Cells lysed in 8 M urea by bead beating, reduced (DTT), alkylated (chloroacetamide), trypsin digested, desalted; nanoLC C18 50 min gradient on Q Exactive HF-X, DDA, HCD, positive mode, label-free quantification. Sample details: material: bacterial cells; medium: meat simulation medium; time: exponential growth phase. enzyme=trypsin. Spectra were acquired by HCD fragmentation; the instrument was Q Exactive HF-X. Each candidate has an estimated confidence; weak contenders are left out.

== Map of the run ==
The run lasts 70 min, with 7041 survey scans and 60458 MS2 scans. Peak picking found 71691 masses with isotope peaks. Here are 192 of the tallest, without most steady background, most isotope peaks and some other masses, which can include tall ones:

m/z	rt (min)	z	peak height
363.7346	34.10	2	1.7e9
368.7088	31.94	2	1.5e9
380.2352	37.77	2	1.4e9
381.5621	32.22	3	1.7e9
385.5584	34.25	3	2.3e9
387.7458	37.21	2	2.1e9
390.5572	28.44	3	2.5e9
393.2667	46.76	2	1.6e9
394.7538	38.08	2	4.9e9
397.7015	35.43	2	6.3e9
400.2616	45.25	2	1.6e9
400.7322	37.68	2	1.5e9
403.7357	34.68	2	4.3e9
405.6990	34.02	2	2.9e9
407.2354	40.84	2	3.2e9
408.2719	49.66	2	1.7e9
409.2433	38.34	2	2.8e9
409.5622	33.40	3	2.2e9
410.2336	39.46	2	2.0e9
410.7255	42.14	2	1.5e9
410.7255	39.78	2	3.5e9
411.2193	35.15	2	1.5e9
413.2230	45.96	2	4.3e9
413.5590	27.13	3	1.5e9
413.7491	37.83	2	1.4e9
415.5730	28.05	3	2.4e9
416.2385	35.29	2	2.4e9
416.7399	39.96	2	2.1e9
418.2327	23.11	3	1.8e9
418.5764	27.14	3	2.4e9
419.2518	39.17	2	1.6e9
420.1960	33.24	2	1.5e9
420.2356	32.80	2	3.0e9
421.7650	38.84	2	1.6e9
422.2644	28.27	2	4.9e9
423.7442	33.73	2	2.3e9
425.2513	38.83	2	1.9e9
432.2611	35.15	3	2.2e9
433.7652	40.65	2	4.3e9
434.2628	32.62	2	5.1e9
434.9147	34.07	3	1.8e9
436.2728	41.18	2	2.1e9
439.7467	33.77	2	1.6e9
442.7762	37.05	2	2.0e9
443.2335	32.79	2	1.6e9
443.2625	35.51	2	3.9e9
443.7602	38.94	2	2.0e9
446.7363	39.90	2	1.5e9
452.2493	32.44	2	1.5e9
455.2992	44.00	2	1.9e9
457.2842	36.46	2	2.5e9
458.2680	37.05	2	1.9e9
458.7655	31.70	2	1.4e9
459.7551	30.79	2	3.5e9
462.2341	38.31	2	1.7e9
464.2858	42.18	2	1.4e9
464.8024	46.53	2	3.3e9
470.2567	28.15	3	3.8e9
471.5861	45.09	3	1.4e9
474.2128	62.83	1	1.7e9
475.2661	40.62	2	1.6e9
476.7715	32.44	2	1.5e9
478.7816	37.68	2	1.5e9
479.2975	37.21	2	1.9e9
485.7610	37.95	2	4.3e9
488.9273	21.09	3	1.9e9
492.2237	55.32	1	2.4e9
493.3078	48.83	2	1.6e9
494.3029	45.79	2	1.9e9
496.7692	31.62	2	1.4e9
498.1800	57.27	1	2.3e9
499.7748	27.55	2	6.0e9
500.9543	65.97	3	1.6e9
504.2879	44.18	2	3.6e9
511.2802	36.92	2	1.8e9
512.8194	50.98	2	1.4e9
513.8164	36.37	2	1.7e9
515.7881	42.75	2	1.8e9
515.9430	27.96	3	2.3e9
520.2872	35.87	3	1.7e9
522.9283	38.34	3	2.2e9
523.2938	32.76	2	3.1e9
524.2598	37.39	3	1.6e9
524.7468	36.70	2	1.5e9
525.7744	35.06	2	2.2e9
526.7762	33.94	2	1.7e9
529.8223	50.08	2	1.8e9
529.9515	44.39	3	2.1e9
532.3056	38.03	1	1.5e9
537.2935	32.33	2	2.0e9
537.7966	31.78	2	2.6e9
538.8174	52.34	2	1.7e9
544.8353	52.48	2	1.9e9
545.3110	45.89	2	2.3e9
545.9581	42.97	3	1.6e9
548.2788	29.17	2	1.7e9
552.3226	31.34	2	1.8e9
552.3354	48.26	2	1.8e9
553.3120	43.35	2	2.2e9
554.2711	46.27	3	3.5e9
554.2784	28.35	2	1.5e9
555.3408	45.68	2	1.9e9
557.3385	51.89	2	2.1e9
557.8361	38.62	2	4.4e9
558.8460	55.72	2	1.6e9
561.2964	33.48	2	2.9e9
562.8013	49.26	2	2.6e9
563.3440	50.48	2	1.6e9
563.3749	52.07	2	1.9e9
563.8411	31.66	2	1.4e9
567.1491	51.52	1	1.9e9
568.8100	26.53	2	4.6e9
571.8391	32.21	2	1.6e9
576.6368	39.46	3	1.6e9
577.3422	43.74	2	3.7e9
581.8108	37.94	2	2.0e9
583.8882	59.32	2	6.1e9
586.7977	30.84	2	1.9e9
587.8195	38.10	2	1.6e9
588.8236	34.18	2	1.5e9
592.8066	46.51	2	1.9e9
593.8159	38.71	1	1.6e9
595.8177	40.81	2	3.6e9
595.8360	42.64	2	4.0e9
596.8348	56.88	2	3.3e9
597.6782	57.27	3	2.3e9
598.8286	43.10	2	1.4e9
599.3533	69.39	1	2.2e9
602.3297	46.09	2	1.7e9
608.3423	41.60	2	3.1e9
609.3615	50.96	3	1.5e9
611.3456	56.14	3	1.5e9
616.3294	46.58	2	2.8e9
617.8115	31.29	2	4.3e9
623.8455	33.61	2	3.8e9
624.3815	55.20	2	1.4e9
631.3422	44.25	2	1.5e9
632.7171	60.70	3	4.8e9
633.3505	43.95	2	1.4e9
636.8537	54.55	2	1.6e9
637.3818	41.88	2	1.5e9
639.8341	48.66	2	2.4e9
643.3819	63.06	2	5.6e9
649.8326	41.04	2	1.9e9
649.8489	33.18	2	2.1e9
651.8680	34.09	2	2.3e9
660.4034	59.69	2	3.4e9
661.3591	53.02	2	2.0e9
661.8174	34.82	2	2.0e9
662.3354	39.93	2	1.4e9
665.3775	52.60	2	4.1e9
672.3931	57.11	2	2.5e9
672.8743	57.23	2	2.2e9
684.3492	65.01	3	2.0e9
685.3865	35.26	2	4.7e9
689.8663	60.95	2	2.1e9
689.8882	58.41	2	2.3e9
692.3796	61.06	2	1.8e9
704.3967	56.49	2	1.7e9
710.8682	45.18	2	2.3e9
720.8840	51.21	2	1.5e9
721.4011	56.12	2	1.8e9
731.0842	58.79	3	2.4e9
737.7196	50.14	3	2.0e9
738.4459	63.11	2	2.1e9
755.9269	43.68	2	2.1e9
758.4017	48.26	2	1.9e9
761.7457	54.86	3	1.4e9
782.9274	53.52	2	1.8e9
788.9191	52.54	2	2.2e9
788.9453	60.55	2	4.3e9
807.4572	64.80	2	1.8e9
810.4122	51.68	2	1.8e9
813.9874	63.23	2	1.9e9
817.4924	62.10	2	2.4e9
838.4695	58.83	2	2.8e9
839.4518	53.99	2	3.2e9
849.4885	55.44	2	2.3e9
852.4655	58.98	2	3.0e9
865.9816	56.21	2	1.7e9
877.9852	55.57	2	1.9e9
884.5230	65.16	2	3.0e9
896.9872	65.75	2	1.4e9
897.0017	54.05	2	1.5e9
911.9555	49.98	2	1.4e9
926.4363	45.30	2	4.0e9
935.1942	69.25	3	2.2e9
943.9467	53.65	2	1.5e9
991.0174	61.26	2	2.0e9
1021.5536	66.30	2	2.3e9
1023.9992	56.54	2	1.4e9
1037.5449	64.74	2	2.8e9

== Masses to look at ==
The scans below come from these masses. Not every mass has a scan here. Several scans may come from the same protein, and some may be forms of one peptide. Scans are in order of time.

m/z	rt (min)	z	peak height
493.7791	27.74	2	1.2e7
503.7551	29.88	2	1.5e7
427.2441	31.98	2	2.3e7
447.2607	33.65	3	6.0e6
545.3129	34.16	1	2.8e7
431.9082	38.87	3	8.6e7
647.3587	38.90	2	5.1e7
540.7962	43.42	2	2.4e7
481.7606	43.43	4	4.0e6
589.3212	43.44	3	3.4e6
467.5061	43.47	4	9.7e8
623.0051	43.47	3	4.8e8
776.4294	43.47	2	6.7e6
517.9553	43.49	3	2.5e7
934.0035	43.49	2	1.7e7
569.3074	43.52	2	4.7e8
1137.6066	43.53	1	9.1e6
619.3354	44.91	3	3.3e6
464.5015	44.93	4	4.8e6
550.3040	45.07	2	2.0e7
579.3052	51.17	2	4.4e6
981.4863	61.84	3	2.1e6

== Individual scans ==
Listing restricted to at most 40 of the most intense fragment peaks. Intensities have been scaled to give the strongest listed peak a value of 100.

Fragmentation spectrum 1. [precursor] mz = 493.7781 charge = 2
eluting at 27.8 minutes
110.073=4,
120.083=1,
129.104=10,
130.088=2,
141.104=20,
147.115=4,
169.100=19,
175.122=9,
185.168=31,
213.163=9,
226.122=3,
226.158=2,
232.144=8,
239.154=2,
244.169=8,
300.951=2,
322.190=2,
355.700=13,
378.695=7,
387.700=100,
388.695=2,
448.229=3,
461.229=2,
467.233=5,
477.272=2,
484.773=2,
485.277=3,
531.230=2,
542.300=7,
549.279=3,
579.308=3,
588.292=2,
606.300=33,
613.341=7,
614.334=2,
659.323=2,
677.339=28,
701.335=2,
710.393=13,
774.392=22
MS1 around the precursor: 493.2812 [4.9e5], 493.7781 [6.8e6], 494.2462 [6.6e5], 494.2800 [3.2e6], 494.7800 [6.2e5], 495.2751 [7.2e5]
Likeliest peptide: LVPAGTGM[Oxidation]PK
Conf.: 0.99
Source protein: DNA-directed RNA polymerase subunit beta' (rpoC, A0A1D2KGW4)
Explained peaks: y1 147.115; y2 244.169; y4 448.229; y5 549.279; y6 606.300; y7 677.339; y8 774.392; y8^2+ 387.700; b2 213.163; y1-18 129.104; y1-17 130.088; y2-18 226.158; y5-64 485.277; y6-64 542.300; y6-18 588.292; y7-64 613.341; y7-18 659.323; y8-64 710.393; y8-64^2+ 355.700; y8-18^2+ 378.695; a2 185.168; prec-18^2+ 484.773; int PA-28 141.104; int PA 169.100; int PAG 226.122; int PAGTGM[Oxidation] 531.230

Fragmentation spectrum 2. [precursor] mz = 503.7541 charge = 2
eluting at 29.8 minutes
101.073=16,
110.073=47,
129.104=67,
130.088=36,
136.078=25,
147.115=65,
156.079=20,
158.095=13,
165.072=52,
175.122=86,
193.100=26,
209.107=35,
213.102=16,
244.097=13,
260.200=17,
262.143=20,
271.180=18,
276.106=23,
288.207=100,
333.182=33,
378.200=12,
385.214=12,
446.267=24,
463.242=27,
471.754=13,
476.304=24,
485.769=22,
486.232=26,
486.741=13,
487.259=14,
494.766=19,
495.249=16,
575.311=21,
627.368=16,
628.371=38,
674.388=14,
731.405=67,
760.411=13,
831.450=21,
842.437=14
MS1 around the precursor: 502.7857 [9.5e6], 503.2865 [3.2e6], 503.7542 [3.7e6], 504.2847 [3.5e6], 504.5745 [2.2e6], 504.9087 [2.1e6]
Likeliest peptide: M[Oxidation]QGVEIADK
Conf.: 0.99
Source protein: DNA-directed RNA polymerase subunit beta' (rpoC, A0A1D2KGW4)
Explained peaks: y1 147.115; y2 262.143; y3 333.182; y4 446.267; y5 575.311; y6 674.388; y7 731.405; b2 276.106; y1-18 129.104; y1-17 130.088; y8-17 842.437; prec-64^2+ 471.754; Q immonium 101.073

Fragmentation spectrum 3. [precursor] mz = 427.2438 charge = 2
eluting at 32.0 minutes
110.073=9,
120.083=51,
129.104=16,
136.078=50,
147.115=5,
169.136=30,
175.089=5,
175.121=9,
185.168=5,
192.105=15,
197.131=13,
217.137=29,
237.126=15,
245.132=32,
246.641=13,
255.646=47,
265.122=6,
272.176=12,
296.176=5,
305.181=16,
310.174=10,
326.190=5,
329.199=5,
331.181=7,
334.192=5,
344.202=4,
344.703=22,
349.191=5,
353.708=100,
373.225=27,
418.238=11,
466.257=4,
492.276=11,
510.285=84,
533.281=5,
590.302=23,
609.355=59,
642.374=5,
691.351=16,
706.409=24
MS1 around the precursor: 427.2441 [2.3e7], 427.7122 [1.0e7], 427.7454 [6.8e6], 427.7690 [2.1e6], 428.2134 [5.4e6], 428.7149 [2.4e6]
Likeliest peptide: FPVHTPR
Conf.: 0.99
Source protein: Large ribosomal subunit protein bL19 (rplS, A0A1D2L9U0)
Explained peaks: y1 175.121; y2 272.176; y3 373.225; y4 510.285; y4^2+ 255.646; y5 609.355; y5^2+ 305.181; y6 706.409; y6^2+ 353.708; b2 245.132; b3 344.202; y4-18 492.276; y4-18^2+ 246.641; y5-18^2+ 296.176; y6-18^2+ 344.703; b3-18 326.190; b6-18^2+ 331.181; a2 217.137; prec-18^2+ 418.238; int PV-28 169.136; int PV 197.131; int PVH 334.192; H immonium 110.073; F immonium 120.083

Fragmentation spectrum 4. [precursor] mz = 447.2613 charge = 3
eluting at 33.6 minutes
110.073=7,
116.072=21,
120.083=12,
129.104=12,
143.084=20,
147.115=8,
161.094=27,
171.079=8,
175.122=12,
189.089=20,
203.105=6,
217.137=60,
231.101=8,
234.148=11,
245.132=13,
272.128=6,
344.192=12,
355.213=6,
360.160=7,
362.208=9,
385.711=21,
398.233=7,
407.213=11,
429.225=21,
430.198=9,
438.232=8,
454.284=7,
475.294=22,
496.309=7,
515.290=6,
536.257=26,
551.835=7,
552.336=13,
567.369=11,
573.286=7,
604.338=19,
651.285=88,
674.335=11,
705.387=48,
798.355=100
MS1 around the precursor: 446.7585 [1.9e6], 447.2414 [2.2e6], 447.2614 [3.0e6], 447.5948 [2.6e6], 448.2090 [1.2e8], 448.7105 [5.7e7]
Likeliest peptide: FRPGDTVIVHAK
Conf.: 0.90
Source protein: Large ribosomal subunit protein bL19 (rplS, A0A1D2L9U0)
Explained peaks: y1 147.115; y3 355.213; y4 454.284; y5 567.369; b5 573.286; b6 674.335; y1-18 129.104; H immonium 110.073; F immonium 120.083

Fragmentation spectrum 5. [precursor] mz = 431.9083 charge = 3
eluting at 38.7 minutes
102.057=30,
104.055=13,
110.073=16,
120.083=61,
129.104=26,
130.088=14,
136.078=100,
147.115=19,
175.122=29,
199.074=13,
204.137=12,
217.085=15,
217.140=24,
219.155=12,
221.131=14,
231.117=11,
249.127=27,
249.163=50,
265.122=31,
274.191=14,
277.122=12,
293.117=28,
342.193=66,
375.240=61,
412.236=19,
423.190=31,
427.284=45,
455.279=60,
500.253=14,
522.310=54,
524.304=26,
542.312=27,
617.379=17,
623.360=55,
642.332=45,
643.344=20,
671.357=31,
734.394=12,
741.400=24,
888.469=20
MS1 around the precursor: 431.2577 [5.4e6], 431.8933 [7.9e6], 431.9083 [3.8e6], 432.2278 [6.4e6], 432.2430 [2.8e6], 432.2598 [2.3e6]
Likeliest peptide: RGAGISETFTVR
Conf.: 0.99
Source protein: Large ribosomal subunit protein bL19 (rplS, A0A1D2L9U0)
Explained peaks: y1 175.122; y2 274.191; y3 375.240; y4 522.310; y5 623.360; b4 342.193; b5 455.279; b6 542.312; b7 671.357; y6-18 734.394; b6-18 524.304; a5 427.284; int SE-18 199.074; int SE 217.085; int TF-28 221.131; int TF-18 231.117; int TF 249.127; E immonium 102.057; F immonium 120.083
Further peaks fit a co-eluting peptide: LYEFVTEHQK [z=3] - y1 147.115; y3 412.236; y5 642.332; y6 741.400; y7 888.469

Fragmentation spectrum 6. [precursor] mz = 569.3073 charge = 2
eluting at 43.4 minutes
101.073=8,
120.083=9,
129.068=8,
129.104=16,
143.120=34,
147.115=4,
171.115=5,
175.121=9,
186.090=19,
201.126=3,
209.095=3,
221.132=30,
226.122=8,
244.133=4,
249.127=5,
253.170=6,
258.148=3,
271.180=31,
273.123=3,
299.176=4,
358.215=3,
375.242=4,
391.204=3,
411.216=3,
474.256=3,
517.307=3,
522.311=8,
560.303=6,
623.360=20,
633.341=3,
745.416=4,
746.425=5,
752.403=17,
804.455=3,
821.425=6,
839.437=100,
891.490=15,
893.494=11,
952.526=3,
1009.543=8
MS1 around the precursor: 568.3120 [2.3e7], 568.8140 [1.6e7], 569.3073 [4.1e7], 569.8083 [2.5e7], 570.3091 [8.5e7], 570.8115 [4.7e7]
Against scan 5, the neutral mass is about 156.10 Da lighter. Shared peaks include scan 5's y1, y3, y4 and y5. Shifted by that mass: scan 5's b4 to 186.090 (b3 here), b5 to 299.176 (b4 here).
Likeliest peptide: GAGISETFTVR
Conf.: 0.99
Source protein: Large ribosomal subunit protein bL19 (rplS, A0A1D2L9U0)
Explained peaks: y1 175.121; y3 375.242; y4 522.311; y5 623.360; y6 752.403; y7 839.437; y8 952.526; y9 1009.543; b2 129.068; b3 186.090; b4 299.176; y3-17 358.215; y7-18 821.425; y7-18^2+ 411.216; a2 101.073; a4 271.180; prec-18^2+ 560.303; int GI-28 143.120; int GI 171.115; int IS 201.126; int TF-28 221.132; int TF 249.127; int GIS 258.148; F immonium 120.083

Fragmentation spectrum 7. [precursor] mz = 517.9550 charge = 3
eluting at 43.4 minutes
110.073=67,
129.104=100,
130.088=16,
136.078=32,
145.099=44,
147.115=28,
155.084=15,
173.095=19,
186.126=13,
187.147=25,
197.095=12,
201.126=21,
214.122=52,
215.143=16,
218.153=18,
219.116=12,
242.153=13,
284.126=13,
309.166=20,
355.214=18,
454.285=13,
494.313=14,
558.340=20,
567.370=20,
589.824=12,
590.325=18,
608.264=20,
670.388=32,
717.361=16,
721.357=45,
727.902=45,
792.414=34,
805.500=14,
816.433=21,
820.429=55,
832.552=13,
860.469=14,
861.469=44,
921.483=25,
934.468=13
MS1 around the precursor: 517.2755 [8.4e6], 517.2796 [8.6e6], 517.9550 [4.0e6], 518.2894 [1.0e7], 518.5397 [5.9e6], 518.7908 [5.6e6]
Compared with scan 4, the neutral mass is about 212.08 Da heavier. The peaks in common include that scan's y1, y3, y4 and y5.
Likeliest peptide: PDFRPGDTVIVHAK
Conf.: 0.99
Source protein: Large ribosomal subunit protein bL19 (rplS, A0A1D2L9U0)
Explained peaks: y1 147.115; y2 218.153; y3 355.214; y4 454.285; y5 567.370; y12^2+ 670.388; y13^2+ 727.902; y1-18 129.104; y1-17 130.088; y2-17 201.126; b11-18^2+ 590.325; H immonium 110.073

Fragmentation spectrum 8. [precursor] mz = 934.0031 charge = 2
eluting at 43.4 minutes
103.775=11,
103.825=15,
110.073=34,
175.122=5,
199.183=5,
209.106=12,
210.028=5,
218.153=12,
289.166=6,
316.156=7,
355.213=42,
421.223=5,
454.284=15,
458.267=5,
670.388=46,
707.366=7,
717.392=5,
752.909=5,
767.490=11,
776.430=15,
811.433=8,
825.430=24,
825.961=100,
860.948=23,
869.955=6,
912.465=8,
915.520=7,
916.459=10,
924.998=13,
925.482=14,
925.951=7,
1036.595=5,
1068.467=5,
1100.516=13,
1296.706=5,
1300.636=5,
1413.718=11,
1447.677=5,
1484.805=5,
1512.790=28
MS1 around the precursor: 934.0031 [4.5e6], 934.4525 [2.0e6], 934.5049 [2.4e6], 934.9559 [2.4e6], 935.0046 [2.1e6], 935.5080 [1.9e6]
Compared with scan 7, the neutral mass is about 315.15 Da heavier. The two peak together, so the shorter may have broken off the longer in the ion source. Shared peaks include that scan's y2, y3, y4 and y12^2+.
Likeliest peptide: TDVPDFRPGDTVIVHAK
Conf.: 0.99
Source protein: Large ribosomal subunit protein bL19 (rplS, A0A1D2L9U0)
Explained peaks: y2 218.153; y3 355.213; y4 454.284; y7 767.490; y10 1036.595; y12^2+ 670.388; y14^2+ 776.430; y15^2+ 825.961; b3 316.156; b10 1100.516; b12 1300.636; b13 1413.718; b13^2+ 707.366; b14 1512.790; b15^2+ 825.430; b16^2+ 860.948; a14 1484.805; prec-18^2+ 924.998; prec-17^2+ 925.482; int HA 209.106; H immonium 110.073

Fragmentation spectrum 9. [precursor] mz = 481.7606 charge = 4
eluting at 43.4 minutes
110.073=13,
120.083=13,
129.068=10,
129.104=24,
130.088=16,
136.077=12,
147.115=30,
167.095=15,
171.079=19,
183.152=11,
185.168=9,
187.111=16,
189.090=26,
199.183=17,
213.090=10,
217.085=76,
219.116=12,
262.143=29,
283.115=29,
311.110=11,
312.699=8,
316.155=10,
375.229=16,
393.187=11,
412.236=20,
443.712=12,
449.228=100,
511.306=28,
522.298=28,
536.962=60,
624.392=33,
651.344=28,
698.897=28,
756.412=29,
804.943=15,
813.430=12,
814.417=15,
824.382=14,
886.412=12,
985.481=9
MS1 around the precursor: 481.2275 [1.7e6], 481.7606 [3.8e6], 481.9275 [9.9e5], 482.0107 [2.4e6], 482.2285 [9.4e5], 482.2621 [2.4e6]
Against scan 8, this peptide measures about 57.02 Da heavier. The peaks in common include that scan's b3. Moved by the same mass, divided by the ion's charge: that scan's y3 to 412.236, y4 to 511.306, y12^2+ to 698.897, y14^2+ to 804.943.
Likeliest peptide: TDVPDFRPGDTVIVH[Carbamidomethyl]AK
Conf.: 0.75
Close rivals: other (0.25)
Source protein: Large ribosomal subunit protein bL19 (rplS, A0A1D2L9U0), if the peptide is right
Explained peaks: y1 147.115; y3 412.236; y4 511.306; y5 624.392; y5^2+ 312.699; y12^2+ 698.897; y13^2+ 756.412; y14^2+ 804.943; y14^3+ 536.962; b2 217.085; b3 316.155; b9 985.481; y1-18 129.104; y1-17 130.088; a2 189.090; int PD 213.090; H immonium 110.073; F immonium 120.083

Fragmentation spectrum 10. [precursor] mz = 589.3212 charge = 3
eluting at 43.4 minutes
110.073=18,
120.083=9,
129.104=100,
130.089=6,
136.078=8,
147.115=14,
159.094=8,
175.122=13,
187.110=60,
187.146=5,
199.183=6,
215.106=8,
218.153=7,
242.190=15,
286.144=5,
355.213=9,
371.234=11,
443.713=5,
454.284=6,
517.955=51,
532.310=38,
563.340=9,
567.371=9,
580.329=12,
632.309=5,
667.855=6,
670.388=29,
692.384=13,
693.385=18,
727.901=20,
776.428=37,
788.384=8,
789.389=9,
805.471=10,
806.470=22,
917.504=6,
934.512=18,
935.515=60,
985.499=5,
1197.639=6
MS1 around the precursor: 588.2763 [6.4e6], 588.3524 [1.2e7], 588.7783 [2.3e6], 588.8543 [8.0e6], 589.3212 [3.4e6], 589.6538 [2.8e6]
Against scan 8, the neutral mass is about 101.05 Da lighter. Shared peaks include scan 8's y2, y3, y4, y12^2+ and y14^2+. Moved by the same mass: that scan's b3 to 215.106 (b2 here).
Likeliest peptide: DVPDFRPGDTVIVHAK
Conf.: 0.99
Source protein: Large ribosomal subunit protein bL19 (rplS, A0A1D2L9U0)
Explained peaks: y1 147.115; y2 218.153; y3 355.213; y4 454.284; y5 567.371; y12^2+ 670.388; y13^2+ 727.901; y14^2+ 776.428; y14^3+ 517.955; b2 215.106; y1-18 129.104; y1-17 130.089; a2 187.110; H immonium 110.073; F immonium 120.083

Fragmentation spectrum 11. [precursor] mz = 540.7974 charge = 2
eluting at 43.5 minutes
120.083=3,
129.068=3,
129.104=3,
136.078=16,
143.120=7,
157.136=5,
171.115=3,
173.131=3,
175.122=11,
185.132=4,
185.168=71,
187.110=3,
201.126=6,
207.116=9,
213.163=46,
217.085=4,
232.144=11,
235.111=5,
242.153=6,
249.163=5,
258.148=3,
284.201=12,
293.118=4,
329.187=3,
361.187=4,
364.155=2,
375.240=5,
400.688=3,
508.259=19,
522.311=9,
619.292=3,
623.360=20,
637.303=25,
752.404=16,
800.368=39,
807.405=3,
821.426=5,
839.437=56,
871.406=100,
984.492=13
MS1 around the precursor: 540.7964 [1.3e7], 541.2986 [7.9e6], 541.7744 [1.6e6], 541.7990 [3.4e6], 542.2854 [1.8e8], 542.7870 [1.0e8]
Compared with scan 6, this peptide measures about 57.02 Da lighter. Shared peaks include scan 6's y1, y3, y4, y5, y6 and y7. Shifted by that mass: that scan's b3 to 129.068 (b2 here), b4 to 242.153 (b3 here).
Likeliest peptide: AGISETFTVR
Conf.: 0.99
Source protein: Large ribosomal subunit protein bL19 (rplS, A0A1D2L9U0)
Explained peaks: y1 175.122; y3 375.240; y4 522.311; y5 623.360; y6 752.404; y7 839.437; b2 129.068; b3 242.153; b4 329.187; b8 807.405; y7-18 821.426; int GIS 258.148; F immonium 120.083

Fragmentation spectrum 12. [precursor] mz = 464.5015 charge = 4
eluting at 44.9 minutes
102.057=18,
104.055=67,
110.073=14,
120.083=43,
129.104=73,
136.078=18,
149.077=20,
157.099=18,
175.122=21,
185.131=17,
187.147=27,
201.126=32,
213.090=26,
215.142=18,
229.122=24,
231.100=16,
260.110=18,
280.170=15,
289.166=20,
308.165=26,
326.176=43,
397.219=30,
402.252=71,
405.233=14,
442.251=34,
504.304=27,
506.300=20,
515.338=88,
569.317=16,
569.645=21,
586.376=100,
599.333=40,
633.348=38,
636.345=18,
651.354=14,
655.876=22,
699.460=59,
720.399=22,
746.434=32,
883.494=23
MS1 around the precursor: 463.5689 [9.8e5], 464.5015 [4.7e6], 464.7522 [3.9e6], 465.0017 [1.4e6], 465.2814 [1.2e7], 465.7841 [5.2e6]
Likeliest peptide: MQGVEIADKHIEVMVR
Conf.: 0.99
Source protein: DNA-directed RNA polymerase subunit beta' (rpoC, A0A1D2KGW4)
Explained peaks: y1 175.122; y3 405.233; y4 504.304; y5 633.348; y6 746.434; y7 883.494; y7^2+ 442.251; y8^2+ 506.300; y10^2+ 599.333; y11^2+ 655.876; y12^2+ 720.399; b2 260.110; E immonium 102.057; M immonium 104.055; H immonium 110.073

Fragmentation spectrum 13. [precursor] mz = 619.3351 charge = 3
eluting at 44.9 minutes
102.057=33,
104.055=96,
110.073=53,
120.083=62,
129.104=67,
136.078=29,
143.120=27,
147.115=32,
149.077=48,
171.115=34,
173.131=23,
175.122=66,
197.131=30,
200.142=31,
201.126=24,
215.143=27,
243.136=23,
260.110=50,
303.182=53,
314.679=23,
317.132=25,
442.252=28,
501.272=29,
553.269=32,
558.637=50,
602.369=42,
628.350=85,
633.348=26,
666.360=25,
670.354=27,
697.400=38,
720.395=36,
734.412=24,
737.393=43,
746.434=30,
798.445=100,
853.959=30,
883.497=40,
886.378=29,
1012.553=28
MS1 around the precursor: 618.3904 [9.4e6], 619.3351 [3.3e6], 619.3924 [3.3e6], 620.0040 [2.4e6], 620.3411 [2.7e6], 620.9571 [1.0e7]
Likeliest peptide: MQGVEIADKHIEVMVR via the M+1 peak
Conf.: 0.90
Source protein: DNA-directed RNA polymerase subunit beta' (rpoC, A0A1D2KGW4)
Explained peaks: y1 175.122; y5 633.348; y6 746.434; y7 883.497; y7^2+ 442.252; y12^2+ 720.395; y14^2+ 798.445; b2 260.110; b3 317.132; y15-17^2+ 853.959; E immonium 102.057; M immonium 104.055; H immonium 110.073

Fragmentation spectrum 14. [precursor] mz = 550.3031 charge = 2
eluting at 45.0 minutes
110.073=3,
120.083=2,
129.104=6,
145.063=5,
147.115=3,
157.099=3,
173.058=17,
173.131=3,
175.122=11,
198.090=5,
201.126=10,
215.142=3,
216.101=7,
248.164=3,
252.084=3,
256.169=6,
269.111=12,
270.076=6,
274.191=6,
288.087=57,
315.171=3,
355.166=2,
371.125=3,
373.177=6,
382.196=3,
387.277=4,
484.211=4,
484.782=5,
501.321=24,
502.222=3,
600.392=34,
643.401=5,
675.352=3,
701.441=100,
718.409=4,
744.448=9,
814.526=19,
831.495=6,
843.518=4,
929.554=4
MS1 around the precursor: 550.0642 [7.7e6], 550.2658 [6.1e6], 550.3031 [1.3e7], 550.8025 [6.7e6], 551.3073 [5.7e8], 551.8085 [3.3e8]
Likeliest peptide: MHILDEITK
Conf.: 0.90
Source protein: Large ribosomal subunit protein bL19 (rplS, A0A1D2L9U0)
Explained peaks: y1 147.115; y2 248.164; y6 718.409; y7 831.495; y8^2+ 484.782; b2 269.111; b3 382.196; y1-18 129.104; H immonium 110.073
Further peaks fit a co-eluting peptide: GVVVTGGGALLR [z=2] - b2 157.099; y1 175.122; b3 256.169; y7 643.401; y8 744.448; y9 843.518

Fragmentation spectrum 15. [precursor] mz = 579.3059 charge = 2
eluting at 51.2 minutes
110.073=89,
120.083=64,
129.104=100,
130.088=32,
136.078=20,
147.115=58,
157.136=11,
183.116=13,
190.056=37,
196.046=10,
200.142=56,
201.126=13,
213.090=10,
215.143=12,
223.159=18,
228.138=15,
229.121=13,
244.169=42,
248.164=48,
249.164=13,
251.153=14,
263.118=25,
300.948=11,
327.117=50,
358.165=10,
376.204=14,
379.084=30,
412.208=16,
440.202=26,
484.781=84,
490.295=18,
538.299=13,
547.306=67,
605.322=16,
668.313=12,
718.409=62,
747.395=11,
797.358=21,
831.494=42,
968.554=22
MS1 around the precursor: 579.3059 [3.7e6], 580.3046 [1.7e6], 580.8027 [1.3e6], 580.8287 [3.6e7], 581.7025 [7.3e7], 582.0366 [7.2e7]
Compared with scan 14, the neutral mass is about 58.01 Da heavier. The peaks in common include scan 14's y1, y2, y6, y7 and y8^2+. Shifted by that mass: that scan's b2 to 327.117, b3 to 440.202.
Likeliest peptide: [Acetyl]-M[Oxidation]HILDEITK
Conf.: 0.99
Source protein: Large ribosomal subunit protein bL19 (rplS, A0A1D2L9U0)
Explained peaks: y1 147.115; y2 248.164; y4 490.295; y5 605.322; y6 718.409; y7 831.494; y8 968.554; y8^2+ 484.781; b1 190.056; b2 327.117; b3 440.202; b5 668.313; b6 797.358; y1-18 129.104; y1-17 130.088; b2-64 263.118; b3-64 376.204; a3 412.208; prec-64^2+ 547.306; int LD-28 201.126; int IT 215.143; int HI-28 223.159; int LD 229.121; int HI 251.153; int LDE 358.165; H immonium 110.073

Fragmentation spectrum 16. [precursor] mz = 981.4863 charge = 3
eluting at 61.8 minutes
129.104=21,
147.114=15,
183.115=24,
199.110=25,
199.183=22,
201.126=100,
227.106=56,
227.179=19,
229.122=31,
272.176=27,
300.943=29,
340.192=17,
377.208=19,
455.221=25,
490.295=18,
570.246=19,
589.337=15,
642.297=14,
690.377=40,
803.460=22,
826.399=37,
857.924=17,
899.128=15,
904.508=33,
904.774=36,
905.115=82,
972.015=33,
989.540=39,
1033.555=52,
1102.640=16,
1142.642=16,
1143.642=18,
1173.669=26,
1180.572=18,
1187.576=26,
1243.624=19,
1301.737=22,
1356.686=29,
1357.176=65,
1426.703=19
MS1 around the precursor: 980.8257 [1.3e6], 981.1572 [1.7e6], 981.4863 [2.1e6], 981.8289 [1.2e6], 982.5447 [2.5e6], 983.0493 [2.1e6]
Likeliest peptide: no peptide assigned

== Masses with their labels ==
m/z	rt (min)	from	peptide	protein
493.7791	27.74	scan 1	LVPAGTGM[Oxidation]PK	rpoC
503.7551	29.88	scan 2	M[Oxidation]QGVEIADK	rpoC
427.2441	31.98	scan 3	FPVHTPR	rplS
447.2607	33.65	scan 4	FRPGDTVIVHAK	rplS
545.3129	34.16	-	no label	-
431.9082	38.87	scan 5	RGAGISETFTVR	rplS
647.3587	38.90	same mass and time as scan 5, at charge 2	RGAGISETFTVR	rplS
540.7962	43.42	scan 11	AGISETFTVR	rplS
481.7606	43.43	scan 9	TDVPDFRPGDTVIVH[Carbamidomethyl]AK (uncertain)	rplS, if the peptide is right
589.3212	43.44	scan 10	DVPDFRPGDTVIVHAK	rplS
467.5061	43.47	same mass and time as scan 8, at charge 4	TDVPDFRPGDTVIVHAK	rplS
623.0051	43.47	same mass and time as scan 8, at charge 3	TDVPDFRPGDTVIVHAK	rplS
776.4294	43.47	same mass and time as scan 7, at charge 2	PDFRPGDTVIVHAK	rplS
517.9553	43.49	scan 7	PDFRPGDTVIVHAK	rplS
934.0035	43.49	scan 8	TDVPDFRPGDTVIVHAK	rplS
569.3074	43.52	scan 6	GAGISETFTVR	rplS
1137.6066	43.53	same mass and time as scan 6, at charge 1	GAGISETFTVR	rplS
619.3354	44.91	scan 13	MQGVEIADKHIEVMVR via the M+1 peak	rpoC
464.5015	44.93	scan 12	MQGVEIADKHIEVMVR	rpoC
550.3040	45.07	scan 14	MHILDEITK	rplS
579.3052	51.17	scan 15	[Acetyl]-M[Oxidation]HILDEITK	rplS
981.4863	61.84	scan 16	no label	-

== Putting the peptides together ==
- Scans 1, 2, 12 and 13: 3 peptides of DNA-directed RNA polymerase subunit beta' (rpoC, A0A1D2KGW4). These scans cover residues 1057-1072 and 1170-1179 of its 1201 residues.
- Scans 3, 4, 5, 6, 7, 8, 10, 11, 14 and 15: 9 peptides of Large ribosomal subunit protein bL19 (rplS, A0A1D2L9U0). These scans cover residues 1-9, 14-30, 50-61 and 73-79 of its 114 residues. Scan 9 may belong here too.